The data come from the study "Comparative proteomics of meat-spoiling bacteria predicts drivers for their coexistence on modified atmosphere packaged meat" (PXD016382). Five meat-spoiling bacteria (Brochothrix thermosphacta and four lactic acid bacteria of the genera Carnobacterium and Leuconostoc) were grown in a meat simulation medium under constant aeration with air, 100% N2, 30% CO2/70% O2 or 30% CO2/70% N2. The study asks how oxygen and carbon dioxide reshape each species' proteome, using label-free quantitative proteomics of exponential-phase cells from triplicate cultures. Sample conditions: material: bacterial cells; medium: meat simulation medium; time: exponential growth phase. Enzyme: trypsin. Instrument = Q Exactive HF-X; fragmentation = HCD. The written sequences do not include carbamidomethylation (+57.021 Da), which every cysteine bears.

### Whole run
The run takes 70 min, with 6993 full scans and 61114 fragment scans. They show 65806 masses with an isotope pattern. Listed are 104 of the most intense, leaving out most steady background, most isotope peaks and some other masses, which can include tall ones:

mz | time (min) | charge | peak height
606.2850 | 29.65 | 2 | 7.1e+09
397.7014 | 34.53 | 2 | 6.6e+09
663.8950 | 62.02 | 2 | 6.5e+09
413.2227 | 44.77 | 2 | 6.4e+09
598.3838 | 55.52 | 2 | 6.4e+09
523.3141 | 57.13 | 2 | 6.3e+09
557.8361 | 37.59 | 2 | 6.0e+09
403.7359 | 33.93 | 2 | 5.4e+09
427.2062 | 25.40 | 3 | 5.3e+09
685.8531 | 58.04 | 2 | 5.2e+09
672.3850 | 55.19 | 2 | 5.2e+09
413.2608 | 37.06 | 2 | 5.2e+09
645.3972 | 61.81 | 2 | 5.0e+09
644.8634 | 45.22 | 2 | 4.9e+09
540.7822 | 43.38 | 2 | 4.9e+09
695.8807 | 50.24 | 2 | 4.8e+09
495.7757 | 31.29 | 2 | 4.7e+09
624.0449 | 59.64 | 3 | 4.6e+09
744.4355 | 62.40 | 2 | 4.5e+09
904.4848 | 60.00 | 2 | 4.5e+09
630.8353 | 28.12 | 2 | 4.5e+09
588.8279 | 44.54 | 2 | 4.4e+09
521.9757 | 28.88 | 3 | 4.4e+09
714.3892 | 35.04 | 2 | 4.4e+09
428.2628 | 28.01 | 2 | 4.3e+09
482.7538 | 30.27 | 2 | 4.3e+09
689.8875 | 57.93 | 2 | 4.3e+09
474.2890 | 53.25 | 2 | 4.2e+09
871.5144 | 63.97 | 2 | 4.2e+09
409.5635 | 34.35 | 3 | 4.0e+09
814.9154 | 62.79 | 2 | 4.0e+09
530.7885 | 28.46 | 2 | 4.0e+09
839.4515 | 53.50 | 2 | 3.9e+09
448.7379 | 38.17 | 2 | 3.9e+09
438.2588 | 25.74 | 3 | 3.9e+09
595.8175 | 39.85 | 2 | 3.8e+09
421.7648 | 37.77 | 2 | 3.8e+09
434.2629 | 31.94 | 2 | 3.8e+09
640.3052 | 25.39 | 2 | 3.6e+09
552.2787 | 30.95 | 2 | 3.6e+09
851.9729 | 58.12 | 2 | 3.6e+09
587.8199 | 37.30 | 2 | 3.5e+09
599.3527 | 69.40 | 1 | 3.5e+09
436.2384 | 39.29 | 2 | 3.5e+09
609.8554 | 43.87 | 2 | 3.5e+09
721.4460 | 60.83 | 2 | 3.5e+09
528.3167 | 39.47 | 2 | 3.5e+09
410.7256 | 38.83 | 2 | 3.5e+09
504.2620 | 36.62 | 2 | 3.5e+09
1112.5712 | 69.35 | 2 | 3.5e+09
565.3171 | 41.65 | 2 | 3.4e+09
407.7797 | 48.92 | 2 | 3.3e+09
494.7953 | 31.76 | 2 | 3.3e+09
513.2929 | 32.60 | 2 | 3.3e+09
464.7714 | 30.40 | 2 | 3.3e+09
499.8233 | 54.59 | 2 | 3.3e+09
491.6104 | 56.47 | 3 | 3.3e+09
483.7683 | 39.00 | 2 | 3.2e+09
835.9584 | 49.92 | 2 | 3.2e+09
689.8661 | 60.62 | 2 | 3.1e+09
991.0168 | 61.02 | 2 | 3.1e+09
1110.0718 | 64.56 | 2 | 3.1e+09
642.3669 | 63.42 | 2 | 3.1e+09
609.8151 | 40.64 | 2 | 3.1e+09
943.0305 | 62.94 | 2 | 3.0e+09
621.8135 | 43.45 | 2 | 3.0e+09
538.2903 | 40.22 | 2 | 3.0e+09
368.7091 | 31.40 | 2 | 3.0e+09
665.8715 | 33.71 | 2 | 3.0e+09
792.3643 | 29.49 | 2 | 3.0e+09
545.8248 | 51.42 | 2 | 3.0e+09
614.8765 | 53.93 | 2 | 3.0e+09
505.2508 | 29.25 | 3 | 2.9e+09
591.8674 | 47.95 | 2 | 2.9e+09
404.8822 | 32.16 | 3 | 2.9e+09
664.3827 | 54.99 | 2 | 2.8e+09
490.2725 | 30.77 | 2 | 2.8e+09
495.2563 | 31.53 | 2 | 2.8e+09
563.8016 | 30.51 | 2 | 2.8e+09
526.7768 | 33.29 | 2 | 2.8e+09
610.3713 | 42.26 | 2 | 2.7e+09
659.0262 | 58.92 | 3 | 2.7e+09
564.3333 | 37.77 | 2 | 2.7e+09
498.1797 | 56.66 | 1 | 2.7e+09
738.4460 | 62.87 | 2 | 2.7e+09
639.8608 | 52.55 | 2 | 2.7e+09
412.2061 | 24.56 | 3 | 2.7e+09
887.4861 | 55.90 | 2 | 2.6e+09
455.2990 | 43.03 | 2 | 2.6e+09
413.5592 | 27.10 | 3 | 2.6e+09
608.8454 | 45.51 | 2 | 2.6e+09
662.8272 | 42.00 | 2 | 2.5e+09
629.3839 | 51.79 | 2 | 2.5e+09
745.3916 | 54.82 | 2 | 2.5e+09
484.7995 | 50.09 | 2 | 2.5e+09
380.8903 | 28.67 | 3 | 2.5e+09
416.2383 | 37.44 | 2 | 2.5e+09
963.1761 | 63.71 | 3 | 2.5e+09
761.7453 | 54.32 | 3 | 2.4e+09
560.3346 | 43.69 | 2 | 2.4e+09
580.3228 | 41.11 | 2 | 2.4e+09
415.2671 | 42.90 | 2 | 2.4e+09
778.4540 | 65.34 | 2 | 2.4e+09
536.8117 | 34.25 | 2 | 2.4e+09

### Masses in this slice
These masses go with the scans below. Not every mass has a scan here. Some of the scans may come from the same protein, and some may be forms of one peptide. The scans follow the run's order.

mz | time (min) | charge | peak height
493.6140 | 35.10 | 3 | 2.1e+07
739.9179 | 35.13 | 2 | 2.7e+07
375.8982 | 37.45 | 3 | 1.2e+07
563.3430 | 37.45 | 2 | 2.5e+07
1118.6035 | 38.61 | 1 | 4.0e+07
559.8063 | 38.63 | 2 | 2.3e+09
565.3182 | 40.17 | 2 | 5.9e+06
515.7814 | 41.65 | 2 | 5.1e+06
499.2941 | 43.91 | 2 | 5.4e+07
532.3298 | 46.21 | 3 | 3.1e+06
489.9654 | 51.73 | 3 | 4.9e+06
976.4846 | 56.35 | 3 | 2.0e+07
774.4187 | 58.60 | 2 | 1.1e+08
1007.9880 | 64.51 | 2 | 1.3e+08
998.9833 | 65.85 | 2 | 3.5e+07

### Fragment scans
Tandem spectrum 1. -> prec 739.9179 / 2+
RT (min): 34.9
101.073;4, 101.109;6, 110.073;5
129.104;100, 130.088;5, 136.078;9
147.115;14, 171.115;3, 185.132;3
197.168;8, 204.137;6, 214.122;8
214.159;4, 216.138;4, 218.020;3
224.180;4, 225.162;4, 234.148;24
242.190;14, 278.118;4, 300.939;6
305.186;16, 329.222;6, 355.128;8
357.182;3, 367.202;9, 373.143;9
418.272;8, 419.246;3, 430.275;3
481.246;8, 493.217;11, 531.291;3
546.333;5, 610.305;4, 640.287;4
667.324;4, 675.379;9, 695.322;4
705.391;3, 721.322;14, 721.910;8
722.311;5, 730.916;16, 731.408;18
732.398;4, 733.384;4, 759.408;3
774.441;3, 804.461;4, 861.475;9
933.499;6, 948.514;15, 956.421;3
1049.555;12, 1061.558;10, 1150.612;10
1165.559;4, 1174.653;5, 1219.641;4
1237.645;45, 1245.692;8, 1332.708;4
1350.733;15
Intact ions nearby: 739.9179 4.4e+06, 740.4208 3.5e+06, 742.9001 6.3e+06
Peptide call: KLSTTSSVEQLASK, probability 99%
Protein: Capsular polysaccharide biosynthesis protein CpsC (CKN69_01915, A0A2R7ZYW1)
Fragment ions: y1-H2O+ 129.10, y12+ 1237.65, y2+ 234.15, p-NH3++ 731.41, p-H2O++ 730.92, y3+ 305.19, y9+ 948.51, y13+ 1350.73, b2+ 242.19, y1+ 147.12, y10+ 1049.56, y11+ 1150.61, b10+ 1061.56, y6+ 675.38, y8+ 861.48, b12+ 1245.69, y4+ 418.27, a1+ 101.11, b3+ 329.22, b9+ 933.50, b11+ 1174.65, y5+ 546.33, y1-NH3+ 130.09, y12-H2O+ 1219.64, y2-H2O+ 216.14, b8+ 804.46, b13+ 1332.71, b2-NH3+ 225.16, imm(Q) 101.07, b2-H2O+ 224.18, y7+ 774.44, internal LA 185.13, b7+ 705.39, b4+ 430.28, b10++ 531.29, internal VEQ 357.18

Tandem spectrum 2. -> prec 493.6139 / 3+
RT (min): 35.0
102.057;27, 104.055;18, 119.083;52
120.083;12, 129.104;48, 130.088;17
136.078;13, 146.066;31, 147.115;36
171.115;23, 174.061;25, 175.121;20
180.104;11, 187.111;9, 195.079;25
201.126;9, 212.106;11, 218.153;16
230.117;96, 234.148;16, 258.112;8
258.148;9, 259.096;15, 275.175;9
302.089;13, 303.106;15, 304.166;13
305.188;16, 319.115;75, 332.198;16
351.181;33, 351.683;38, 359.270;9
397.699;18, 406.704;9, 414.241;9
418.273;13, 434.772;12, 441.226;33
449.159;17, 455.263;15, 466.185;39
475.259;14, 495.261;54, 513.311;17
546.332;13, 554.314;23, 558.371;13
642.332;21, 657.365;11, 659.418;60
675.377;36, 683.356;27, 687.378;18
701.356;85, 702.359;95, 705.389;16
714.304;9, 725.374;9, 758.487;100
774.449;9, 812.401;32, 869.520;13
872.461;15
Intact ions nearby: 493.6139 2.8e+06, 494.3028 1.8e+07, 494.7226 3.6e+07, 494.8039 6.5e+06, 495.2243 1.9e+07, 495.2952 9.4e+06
The same neutral mass as scan 1, in a different charge state and at about the same time. Recurring here: scan 1's b7+, y1+, y2+, y3+, y4+, y5+, y6+ and y7+.
Peptide call: KLSTTSSVEQLASK, probability 90%
Protein: Capsular polysaccharide biosynthesis protein CpsC (CKN69_01915, A0A2R7ZYW1)
Fragment ions: y1-H2O+ 129.10, y1+ 147.12, y6+ 675.38, imm(E) 102.06, b7-H2O+ 687.38, b5-H2O+ 513.31, y1-NH3+ 130.09, y3+ 305.19, y2+ 234.15, b7+ 705.39, y4+ 418.27, y5+ 546.33, y6-H2O+ 657.37, y7+ 774.45, y4-NH3++ 201.13
Probable second peptide in the scan: TQVTAQLVK (2+, m/z 494.30): b2+ 230.12, y3+ 359.27, y5+ 558.37, y6+ 659.42, y7+ 758.49

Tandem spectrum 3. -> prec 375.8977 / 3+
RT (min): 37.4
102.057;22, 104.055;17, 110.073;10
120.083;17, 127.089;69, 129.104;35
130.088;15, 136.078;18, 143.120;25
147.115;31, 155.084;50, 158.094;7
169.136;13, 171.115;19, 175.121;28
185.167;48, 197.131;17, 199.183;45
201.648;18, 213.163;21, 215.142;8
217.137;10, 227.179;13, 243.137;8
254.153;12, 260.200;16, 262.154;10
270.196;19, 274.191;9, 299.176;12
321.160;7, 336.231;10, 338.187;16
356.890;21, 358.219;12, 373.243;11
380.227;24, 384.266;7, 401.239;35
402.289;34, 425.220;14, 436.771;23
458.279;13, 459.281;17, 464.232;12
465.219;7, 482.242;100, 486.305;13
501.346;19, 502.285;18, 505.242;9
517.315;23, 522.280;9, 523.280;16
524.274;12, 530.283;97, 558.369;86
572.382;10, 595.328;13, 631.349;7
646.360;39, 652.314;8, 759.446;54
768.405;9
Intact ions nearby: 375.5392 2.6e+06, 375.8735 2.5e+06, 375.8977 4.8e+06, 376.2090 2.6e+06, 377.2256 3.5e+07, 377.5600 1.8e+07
Peptide call: GPVILEDVRK, probability 99%
Protein: Capsular polysaccharide biosynthesis protein CpsC (CKN69_01915, A0A2R7ZYW1)
Fragment ions: a2+ 127.09, y6+ 759.45, b2+ 155.08, y5+ 646.36, y1-H2O+ 129.10, y3+ 402.29, y1+ 147.12, y6++ 380.23, y4+ 517.32, y7++ 436.77, imm(E) 102.06, y9+++ 356.89, y3++ 201.65, y1-NH3+ 130.09, y8++ 486.31, b3+ 254.15

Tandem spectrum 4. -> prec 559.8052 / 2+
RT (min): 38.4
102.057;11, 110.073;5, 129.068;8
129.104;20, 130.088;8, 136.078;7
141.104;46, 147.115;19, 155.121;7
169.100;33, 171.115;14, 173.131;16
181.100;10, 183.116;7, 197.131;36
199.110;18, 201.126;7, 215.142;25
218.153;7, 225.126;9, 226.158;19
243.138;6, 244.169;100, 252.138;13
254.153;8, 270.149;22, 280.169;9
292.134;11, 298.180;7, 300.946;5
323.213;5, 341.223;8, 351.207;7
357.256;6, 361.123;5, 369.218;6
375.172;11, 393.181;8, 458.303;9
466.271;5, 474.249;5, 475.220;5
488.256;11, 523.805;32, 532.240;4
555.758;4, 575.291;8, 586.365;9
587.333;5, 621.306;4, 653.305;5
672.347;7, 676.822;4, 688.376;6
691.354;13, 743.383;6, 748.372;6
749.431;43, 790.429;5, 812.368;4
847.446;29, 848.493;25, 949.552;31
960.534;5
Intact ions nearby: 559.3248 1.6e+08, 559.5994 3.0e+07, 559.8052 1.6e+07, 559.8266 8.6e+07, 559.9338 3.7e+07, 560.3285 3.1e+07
Peptide call: GTIGVCEAIAK, probability 99%
Protein: Phosphoglycerate kinase (pgk, A0A5F0N648)
Fragment ions: a3+ 244.17, y8+ 847.45, y1-H2O+ 129.10, y1+ 147.12, y6+ 691.35, imm(E) 102.06, y1-NH3+ 130.09, b3-H2O+ 254.15, y2-NH3+ 201.13, y2+ 218.15, internal CEA 361.12, y9+ 960.53, y7+ 790.43
Probable second peptide in the scan: APTVYQTIPK (2+, m/z 559.32): b2+ 169.10, b3+ 270.15, y3+ 357.26, b4+ 369.22, y4+ 458.30, y5+ 586.37, y6+ 749.43, y8+ 949.55

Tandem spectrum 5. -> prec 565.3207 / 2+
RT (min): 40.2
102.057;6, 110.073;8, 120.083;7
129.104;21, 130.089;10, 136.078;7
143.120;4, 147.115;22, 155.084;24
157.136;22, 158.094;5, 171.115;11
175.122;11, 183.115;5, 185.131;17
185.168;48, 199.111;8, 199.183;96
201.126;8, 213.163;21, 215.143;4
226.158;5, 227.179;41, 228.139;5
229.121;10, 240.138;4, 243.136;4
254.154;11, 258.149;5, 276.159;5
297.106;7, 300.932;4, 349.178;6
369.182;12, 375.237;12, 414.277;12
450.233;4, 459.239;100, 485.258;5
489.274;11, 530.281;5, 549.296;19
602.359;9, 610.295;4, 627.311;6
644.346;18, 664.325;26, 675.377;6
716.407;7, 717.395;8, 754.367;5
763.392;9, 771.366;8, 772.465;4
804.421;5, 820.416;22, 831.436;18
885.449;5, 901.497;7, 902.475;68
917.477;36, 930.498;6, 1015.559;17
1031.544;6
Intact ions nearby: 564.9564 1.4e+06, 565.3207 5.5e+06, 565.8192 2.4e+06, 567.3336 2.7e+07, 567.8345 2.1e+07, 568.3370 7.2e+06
Peptide call: VLPGVDSISDK, probability 90%
Protein: Phosphoglycerate kinase (pgk, A0A5F0N648)
Fragment ions: y9++ 459.24, a2+ 185.17, y9+ 917.48, y6+ 664.33, y8+ 820.42, y1+ 147.12, b2+ 213.16, y1-H2O+ 129.10, y5+ 549.30, internal PGVD 369.18, internal PGV 254.15, y1-NH3+ 130.09, y7+ 763.39, y3+ 349.18, y9-H2O++ 450.23

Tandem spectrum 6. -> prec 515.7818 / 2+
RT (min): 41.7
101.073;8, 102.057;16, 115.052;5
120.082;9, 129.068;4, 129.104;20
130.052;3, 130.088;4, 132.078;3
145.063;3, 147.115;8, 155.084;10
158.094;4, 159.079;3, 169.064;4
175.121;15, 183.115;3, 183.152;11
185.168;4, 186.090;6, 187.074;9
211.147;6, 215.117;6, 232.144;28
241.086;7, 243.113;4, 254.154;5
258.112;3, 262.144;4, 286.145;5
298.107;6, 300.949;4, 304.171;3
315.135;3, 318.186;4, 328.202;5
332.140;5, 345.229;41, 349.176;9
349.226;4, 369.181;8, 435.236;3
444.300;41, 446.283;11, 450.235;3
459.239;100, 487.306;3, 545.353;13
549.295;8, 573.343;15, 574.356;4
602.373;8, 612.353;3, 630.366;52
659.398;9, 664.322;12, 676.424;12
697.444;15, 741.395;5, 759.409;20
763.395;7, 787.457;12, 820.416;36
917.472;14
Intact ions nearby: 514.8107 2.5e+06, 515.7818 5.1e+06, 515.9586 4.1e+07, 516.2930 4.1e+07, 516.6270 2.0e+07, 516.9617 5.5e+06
Relative to scan 5, this peptide measures about 99.08 Da lighter. Recurring here: scan 5's y1+, y3+, y5+, y6+, y7+, y8+, y9+ and y9++.
Peptide call: LPGVDSISDK, probability 99%
Protein: Phosphoglycerate kinase (pgk, A0A5F0N648)
Fragment ions: y9++ 459.24, y8+ 820.42, y1-H2O+ 129.10, y9+ 917.47, y6+ 664.32, a2+ 183.15, y3+ 349.18, y5+ 549.30, y1+ 147.12, internal PGVD 369.18, y7+ 763.40, b2+ 211.15, internal PGV 254.15, b4-H2O+ 349.23, y1-NH3+ 130.09, y2+ 262.14, y9-H2O++ 450.24

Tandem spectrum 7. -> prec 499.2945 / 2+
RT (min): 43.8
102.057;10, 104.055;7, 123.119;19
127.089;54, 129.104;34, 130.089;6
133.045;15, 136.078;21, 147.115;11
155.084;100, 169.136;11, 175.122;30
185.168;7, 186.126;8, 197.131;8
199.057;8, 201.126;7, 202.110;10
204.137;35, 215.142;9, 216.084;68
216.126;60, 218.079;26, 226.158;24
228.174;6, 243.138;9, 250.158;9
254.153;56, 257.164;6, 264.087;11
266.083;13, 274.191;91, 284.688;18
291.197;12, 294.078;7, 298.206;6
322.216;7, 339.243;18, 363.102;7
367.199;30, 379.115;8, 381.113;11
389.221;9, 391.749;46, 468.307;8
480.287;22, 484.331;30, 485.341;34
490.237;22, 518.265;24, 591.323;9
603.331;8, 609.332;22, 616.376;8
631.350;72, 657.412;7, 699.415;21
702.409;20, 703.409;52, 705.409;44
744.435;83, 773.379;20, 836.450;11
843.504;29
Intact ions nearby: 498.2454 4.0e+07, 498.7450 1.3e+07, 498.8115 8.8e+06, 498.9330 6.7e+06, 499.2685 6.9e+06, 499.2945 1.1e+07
Compared with scan 3, the neutral mass is about 128.10 Da lighter. Shared peaks include scan 3's b2+ and b3+. Shifted by that mass: scan 3's y3+ to 274.19 (y2+ here), y4+ to 389.22 (y3+ here), y5+ to 518.27 (y4+ here), y6+ to 631.35 (y5+ here).
Peptide call: GPVILEDVR, probability 99%
Protein: Capsular polysaccharide biosynthesis protein CpsC (CKN69_01915, A0A2R7ZYW1)
Fragment ions: b2+ 155.08, y2+ 274.19, y6+ 744.44, y5+ 631.35, b3+ 254.15, a2+ 127.09, y1+ 175.12, y7+ 843.50, a3+ 226.16, y4+ 518.27, imm(E) 102.06, y3+ 389.22, y2-NH3+ 257.16

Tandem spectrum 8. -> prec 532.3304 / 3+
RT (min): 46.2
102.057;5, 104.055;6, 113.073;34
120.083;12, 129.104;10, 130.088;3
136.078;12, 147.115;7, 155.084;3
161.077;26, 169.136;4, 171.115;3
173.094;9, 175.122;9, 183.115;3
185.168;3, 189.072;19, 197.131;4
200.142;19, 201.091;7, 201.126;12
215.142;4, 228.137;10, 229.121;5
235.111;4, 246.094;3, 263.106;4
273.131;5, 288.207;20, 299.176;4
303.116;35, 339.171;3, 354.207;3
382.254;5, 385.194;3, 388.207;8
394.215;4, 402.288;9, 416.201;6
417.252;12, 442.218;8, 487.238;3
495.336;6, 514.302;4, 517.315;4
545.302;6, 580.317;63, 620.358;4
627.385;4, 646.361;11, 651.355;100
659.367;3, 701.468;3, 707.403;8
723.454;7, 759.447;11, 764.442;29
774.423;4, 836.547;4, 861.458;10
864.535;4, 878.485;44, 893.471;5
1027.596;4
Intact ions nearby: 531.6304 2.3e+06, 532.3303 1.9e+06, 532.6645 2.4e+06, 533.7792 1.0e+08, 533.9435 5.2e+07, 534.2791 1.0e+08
Compared with scan 3, the neutral mass is about 469.30 Da heavier. The peaks in common include scan 3's y1+, y3+, y4+, y5+ and y6+. Moved by the same mass: scan 3's b3+ to 723.45 (b7+ here).
Peptide call: DIIKGPVILEDVRK, probability 90%
Protein: Capsular polysaccharide biosynthesis protein CpsC (CKN69_01915, A0A2R7ZYW1)
Fragment ions: a2+ 201.13, y5+ 646.36, y6+ 759.45, y1-H2O+ 129.10, y3+ 402.29, b7+ 723.45, y1+ 147.12, b2+ 229.12, imm(E) 102.06, y4+ 517.32, y11++ 627.39, y1-NH3+ 130.09

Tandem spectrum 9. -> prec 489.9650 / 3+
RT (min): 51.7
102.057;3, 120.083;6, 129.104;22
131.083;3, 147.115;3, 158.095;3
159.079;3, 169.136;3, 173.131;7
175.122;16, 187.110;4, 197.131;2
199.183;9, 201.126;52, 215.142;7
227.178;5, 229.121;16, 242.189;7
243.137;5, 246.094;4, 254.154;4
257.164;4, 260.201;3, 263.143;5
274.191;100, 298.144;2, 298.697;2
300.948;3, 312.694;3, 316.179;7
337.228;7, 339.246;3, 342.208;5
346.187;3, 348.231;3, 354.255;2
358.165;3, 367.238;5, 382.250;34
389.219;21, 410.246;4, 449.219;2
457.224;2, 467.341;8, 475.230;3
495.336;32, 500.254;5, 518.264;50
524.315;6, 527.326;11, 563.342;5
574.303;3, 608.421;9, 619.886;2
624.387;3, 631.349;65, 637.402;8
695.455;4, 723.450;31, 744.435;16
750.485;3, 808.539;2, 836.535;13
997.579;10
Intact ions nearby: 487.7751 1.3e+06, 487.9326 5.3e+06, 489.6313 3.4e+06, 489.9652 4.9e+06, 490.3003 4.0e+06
Peptide call: DIIKGPVILEDVR with an M+1 precursor, probability 99%
Protein: Capsular polysaccharide biosynthesis protein CpsC (CKN69_01915, A0A2R7ZYW1)
Fragment ions: y2+ 274.19, y5+ 631.35, a2+ 201.13, y4+ 518.26, internal KGPV 382.25, b7+ 723.45, y3+ 389.22, b2+ 229.12, y6+ 744.44, y1+ 175.12, b8+ 836.54, b5+ 527.33, y9+ 997.58, internal II-CO 199.18, y5++ 316.18, internal LE-CO 215.14, internal IK 242.19, internal GPVI 367.24, y10++ 563.34, internal II 227.18, y4-H2O+ 500.25, internal LE 243.14, b3+ 342.21, y2-NH3+ 257.16, a7+ 695.46, internal GPV 254.15, internal LED 358.17, b6++ 312.69, imm(E) 102.06, internal PV-CO 169.14, y1-NH3+ 158.10, y11++ 619.89, a8+ 808.54, internal PV 197.13

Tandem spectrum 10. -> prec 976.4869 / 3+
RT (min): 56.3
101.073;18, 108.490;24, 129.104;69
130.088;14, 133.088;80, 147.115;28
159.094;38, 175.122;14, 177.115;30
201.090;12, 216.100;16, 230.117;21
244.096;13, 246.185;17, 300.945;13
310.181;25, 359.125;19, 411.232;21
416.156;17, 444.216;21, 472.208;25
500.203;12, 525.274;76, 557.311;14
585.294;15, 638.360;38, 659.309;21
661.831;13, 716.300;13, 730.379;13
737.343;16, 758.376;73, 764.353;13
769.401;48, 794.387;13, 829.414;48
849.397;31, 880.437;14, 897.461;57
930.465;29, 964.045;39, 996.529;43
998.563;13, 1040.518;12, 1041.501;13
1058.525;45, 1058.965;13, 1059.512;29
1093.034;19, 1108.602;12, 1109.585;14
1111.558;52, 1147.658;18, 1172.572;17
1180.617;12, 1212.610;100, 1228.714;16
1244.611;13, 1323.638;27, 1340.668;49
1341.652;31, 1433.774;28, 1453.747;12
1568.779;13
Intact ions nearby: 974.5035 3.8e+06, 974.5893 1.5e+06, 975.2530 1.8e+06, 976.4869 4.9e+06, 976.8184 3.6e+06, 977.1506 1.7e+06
Peptide call: AKDESQVATQWNDLQTDVQMINTYK with an M+1 precursor, probability 99%
Protein: Capsular polysaccharide biosynthesis protein CpsC (CKN69_01915, A0A2R7ZYW1)
Fragment ions: y10+ 1212.61, y4+ 525.27, b7+ 758.38, y1-H2O+ 129.10, y7+ 897.46, y9+ 1111.56, y11+ 1340.67, y6+ 769.40, b8+ 829.41, b10+ 1058.53, y8+ 996.53, imm(W) 159.09, y5+ 638.36, b15-NH3++ 849.40, b9+ 930.47, y1+ 147.12, y11-NH3+ 1323.64, y2+ 310.18, y3+ 411.23, b6+ 659.31, b4+ 444.22, internal TQ 230.12, imm(Q) 101.07, internal SQ 216.10, b13++ 737.34, y7-NH3+ 880.44, y1-NH3+ 130.09, b10-NH3+ 1041.50, y13+ 1568.78, y11-H2O++ 661.83, b11+ 1244.61, a7+ 730.38, y12+ 1453.75, b10-H2O+ 1040.52

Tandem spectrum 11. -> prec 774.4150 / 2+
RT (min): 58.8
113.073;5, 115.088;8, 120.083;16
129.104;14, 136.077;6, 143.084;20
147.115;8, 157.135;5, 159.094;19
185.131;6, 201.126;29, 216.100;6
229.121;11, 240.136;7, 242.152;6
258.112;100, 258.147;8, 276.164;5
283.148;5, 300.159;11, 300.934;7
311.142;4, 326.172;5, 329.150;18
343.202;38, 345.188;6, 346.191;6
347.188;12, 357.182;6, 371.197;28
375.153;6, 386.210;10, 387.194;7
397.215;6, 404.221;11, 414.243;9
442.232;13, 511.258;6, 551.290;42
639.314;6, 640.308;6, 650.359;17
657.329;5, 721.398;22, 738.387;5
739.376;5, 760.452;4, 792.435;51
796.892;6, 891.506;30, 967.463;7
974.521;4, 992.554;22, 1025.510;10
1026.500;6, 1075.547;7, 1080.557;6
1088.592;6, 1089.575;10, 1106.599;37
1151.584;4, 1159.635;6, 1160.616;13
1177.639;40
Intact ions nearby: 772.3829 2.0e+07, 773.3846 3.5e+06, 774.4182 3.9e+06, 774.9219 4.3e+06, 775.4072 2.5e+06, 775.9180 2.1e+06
Peptide call: AADIANTVAAVFQEK, probability 99%
Protein: Capsular polysaccharide biosynthesis protein CpsC (CKN69_01915, A0A2R7ZYW1)
Fragment ions: b3+ 258.11, y7+ 792.44, y4+ 551.29, y11+ 1177.64, a4+ 343.20, y10+ 1106.60, y8+ 891.51, internal TV 201.13, b4+ 371.20, y6+ 721.40, y9+ 992.55, b2+ 143.08, y5+ 650.36, imm(F) 120.08, y1-H2O+ 129.10, b5+ 442.23, y11-NH3+ 1160.62, internal DI 229.12, y3+ 404.22, internal ADI 300.16, y10-NH3+ 1089.58, y3-H2O+ 386.21, a5+ 414.24, y1+ 147.12, a2+ 115.09, y2-H2O+ 258.15, y3-NH3+ 387.19, internal NT 216.10, y10-H2O+ 1088.59, internal VAA 242.15, internal IA 185.13, b7-H2O+ 639.31, y11-H2O+ 1159.64, b7-NH3+ 640.31, b8-H2O+ 738.39, b7+ 657.33, b8-NH3+ 739.38, internal IA-CO 157.14

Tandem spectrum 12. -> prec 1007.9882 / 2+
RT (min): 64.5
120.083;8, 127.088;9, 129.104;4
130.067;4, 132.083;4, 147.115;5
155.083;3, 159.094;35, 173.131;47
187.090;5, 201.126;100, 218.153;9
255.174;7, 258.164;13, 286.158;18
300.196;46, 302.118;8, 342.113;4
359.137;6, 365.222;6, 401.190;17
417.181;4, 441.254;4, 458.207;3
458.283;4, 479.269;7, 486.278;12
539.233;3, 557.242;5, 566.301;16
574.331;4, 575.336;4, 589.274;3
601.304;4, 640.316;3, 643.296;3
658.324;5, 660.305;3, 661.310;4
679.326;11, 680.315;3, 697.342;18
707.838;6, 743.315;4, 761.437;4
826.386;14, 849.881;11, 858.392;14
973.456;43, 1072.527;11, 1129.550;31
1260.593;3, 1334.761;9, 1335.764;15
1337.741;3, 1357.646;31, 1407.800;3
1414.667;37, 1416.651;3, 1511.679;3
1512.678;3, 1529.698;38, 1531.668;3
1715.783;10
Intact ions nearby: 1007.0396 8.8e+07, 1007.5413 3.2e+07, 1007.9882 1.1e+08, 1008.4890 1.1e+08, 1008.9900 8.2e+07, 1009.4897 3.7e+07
Peptide call: TVVWN(deam)GPMGVFEMSNFAK, probability 99%
Protein: Phosphoglycerate kinase (pgk, A0A5F0N648)
Fragment ions: b2+ 201.13, a2+ 173.13, b3+ 300.20, y8+ 973.46, y14+ 1529.70, y13+ 1414.67, imm(W) 159.09, y12+ 1357.65, y10+ 1129.55, y6+ 697.34, internal VW 286.16, internal VWN(deam) 401.19, y5+ 566.30, y7+ 826.39, y15++ 858.39, internal VW-CO 258.16, b4+ 486.28, y12++ 679.33, y9+ 1072.53, y15-NH3++ 849.88, y15+ 1715.78, internal GP-CO 127.09, y2+ 218.15, imm(F) 120.08, internal WN(deam) 302.12, y4+ 479.27, y3+ 365.22, internal WN(deam)G 359.14, y13++ 707.84, y1+ 147.12, b6+ 658.32, b5+ 601.30, internal PMGVFE 661.31, y1-H2O+ 129.10, a4+ 458.28, y11+ 1260.59, y14-NH3+ 1512.68, b6-H2O+ 640.32, internal VWN(deam)G 458.21, internal GP 155.08, y6-NH3+ 680.32, y14-H2O+ 1511.68

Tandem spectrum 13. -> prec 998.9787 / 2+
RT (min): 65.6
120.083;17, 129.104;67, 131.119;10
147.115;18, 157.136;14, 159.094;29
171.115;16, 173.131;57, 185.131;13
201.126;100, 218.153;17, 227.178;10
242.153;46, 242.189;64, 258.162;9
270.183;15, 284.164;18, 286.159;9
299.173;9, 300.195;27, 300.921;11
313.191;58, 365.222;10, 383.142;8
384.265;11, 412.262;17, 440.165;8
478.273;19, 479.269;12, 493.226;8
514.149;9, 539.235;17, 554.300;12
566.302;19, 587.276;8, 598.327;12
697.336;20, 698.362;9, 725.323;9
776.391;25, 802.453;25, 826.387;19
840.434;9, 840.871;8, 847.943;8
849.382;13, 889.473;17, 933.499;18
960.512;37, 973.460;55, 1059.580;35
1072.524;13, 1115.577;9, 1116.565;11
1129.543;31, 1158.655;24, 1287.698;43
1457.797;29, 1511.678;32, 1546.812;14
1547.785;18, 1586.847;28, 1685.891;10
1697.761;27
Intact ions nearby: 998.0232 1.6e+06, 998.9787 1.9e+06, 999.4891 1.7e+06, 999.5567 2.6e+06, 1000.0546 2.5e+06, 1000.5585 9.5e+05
Compared with scan 12, the neutral mass is about 18.02 Da lighter. Shared peaks include that scan's y3+, y4+, y5+, y6+, y7+, y8+, y9+ and y10+. Shifted by that mass, divided by the ion's charge: scan 12's y14+ to 1511.68, y15+ to 1697.76, y15++ to 849.38.
Peptide call: TVVWN(-nh3)GPMGVFEMSNFAK, probability 70%
Protein: Phosphoglycerate kinase (pgk, A0A5F0N648), if the peptide is right
Fragment ions: b2+ 201.13, y1-H2O+ 129.10, a2+ 173.13, y8+ 973.46, y14+ 1511.68, y10+ 1129.54, imm(W) 159.09, y15+ 1697.76, b3+ 300.20, y6+ 697.34, y7+ 826.39, y5+ 566.30, y1+ 147.12, imm(F) 120.08, y2+ 218.15, y9+ 1072.52, y15++ 849.38, y4+ 479.27, y3+ 365.22, y15-NH3++ 840.87, internal N(-nh3)GPM 383.14

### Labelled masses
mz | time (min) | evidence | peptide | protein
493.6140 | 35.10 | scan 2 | KLSTTSSVEQLASK | Capsular polysaccharide biosynthesis protein CpsC (A0A2R7ZYW1)
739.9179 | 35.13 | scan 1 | KLSTTSSVEQLASK | Capsular polysaccharide biosynthesis protein CpsC (A0A2R7ZYW1)
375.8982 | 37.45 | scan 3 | GPVILEDVRK | Capsular polysaccharide biosynthesis protein CpsC (A0A2R7ZYW1)
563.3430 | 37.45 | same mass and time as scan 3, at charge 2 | GPVILEDVRK | Capsular polysaccharide biosynthesis protein CpsC (A0A2R7ZYW1)
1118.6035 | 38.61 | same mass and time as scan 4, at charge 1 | GTIGVCEAIAK | pgk
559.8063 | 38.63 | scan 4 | GTIGVCEAIAK | pgk
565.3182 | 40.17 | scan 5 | VLPGVDSISDK | pgk
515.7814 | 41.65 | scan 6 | LPGVDSISDK | pgk
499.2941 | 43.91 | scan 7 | GPVILEDVR | Capsular polysaccharide biosynthesis protein CpsC (A0A2R7ZYW1)
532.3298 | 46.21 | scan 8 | DIIKGPVILEDVRK | Capsular polysaccharide biosynthesis protein CpsC (A0A2R7ZYW1)
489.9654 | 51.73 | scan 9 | DIIKGPVILEDVR with an M+1 precursor | Capsular polysaccharide biosynthesis protein CpsC (A0A2R7ZYW1)
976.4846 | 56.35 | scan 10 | AKDESQVATQWNDLQTDVQMINTYK with an M+1 precursor | Capsular polysaccharide biosynthesis protein CpsC (A0A2R7ZYW1)
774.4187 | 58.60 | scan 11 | AADIANTVAAVFQEK | Capsular polysaccharide biosynthesis protein CpsC (A0A2R7ZYW1)
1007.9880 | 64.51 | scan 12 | TVVWN(deam)GPMGVFEMSNFAK | pgk
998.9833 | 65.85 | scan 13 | TVVWN(-nh3)GPMGVFEMSNFAK (uncertain) | pgk, if the peptide is right

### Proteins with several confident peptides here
- Scans 1, 2, 3, 7, 8, 9, 10 and 11: 7 peptides of Capsular polysaccharide biosynthesis protein CpsC (CKN69_01915, A0A2R7ZYW1). These scans cover residues 55-107 and 131-145 of its 244 residues.
- Scans 4, 5, 6 and 12: 4 peptides of Phosphoglycerate kinase (pgk, A0A5F0N648). These scans cover residues 312-340 and 384-394 of its 394 residues. Scan 13 may belong here too.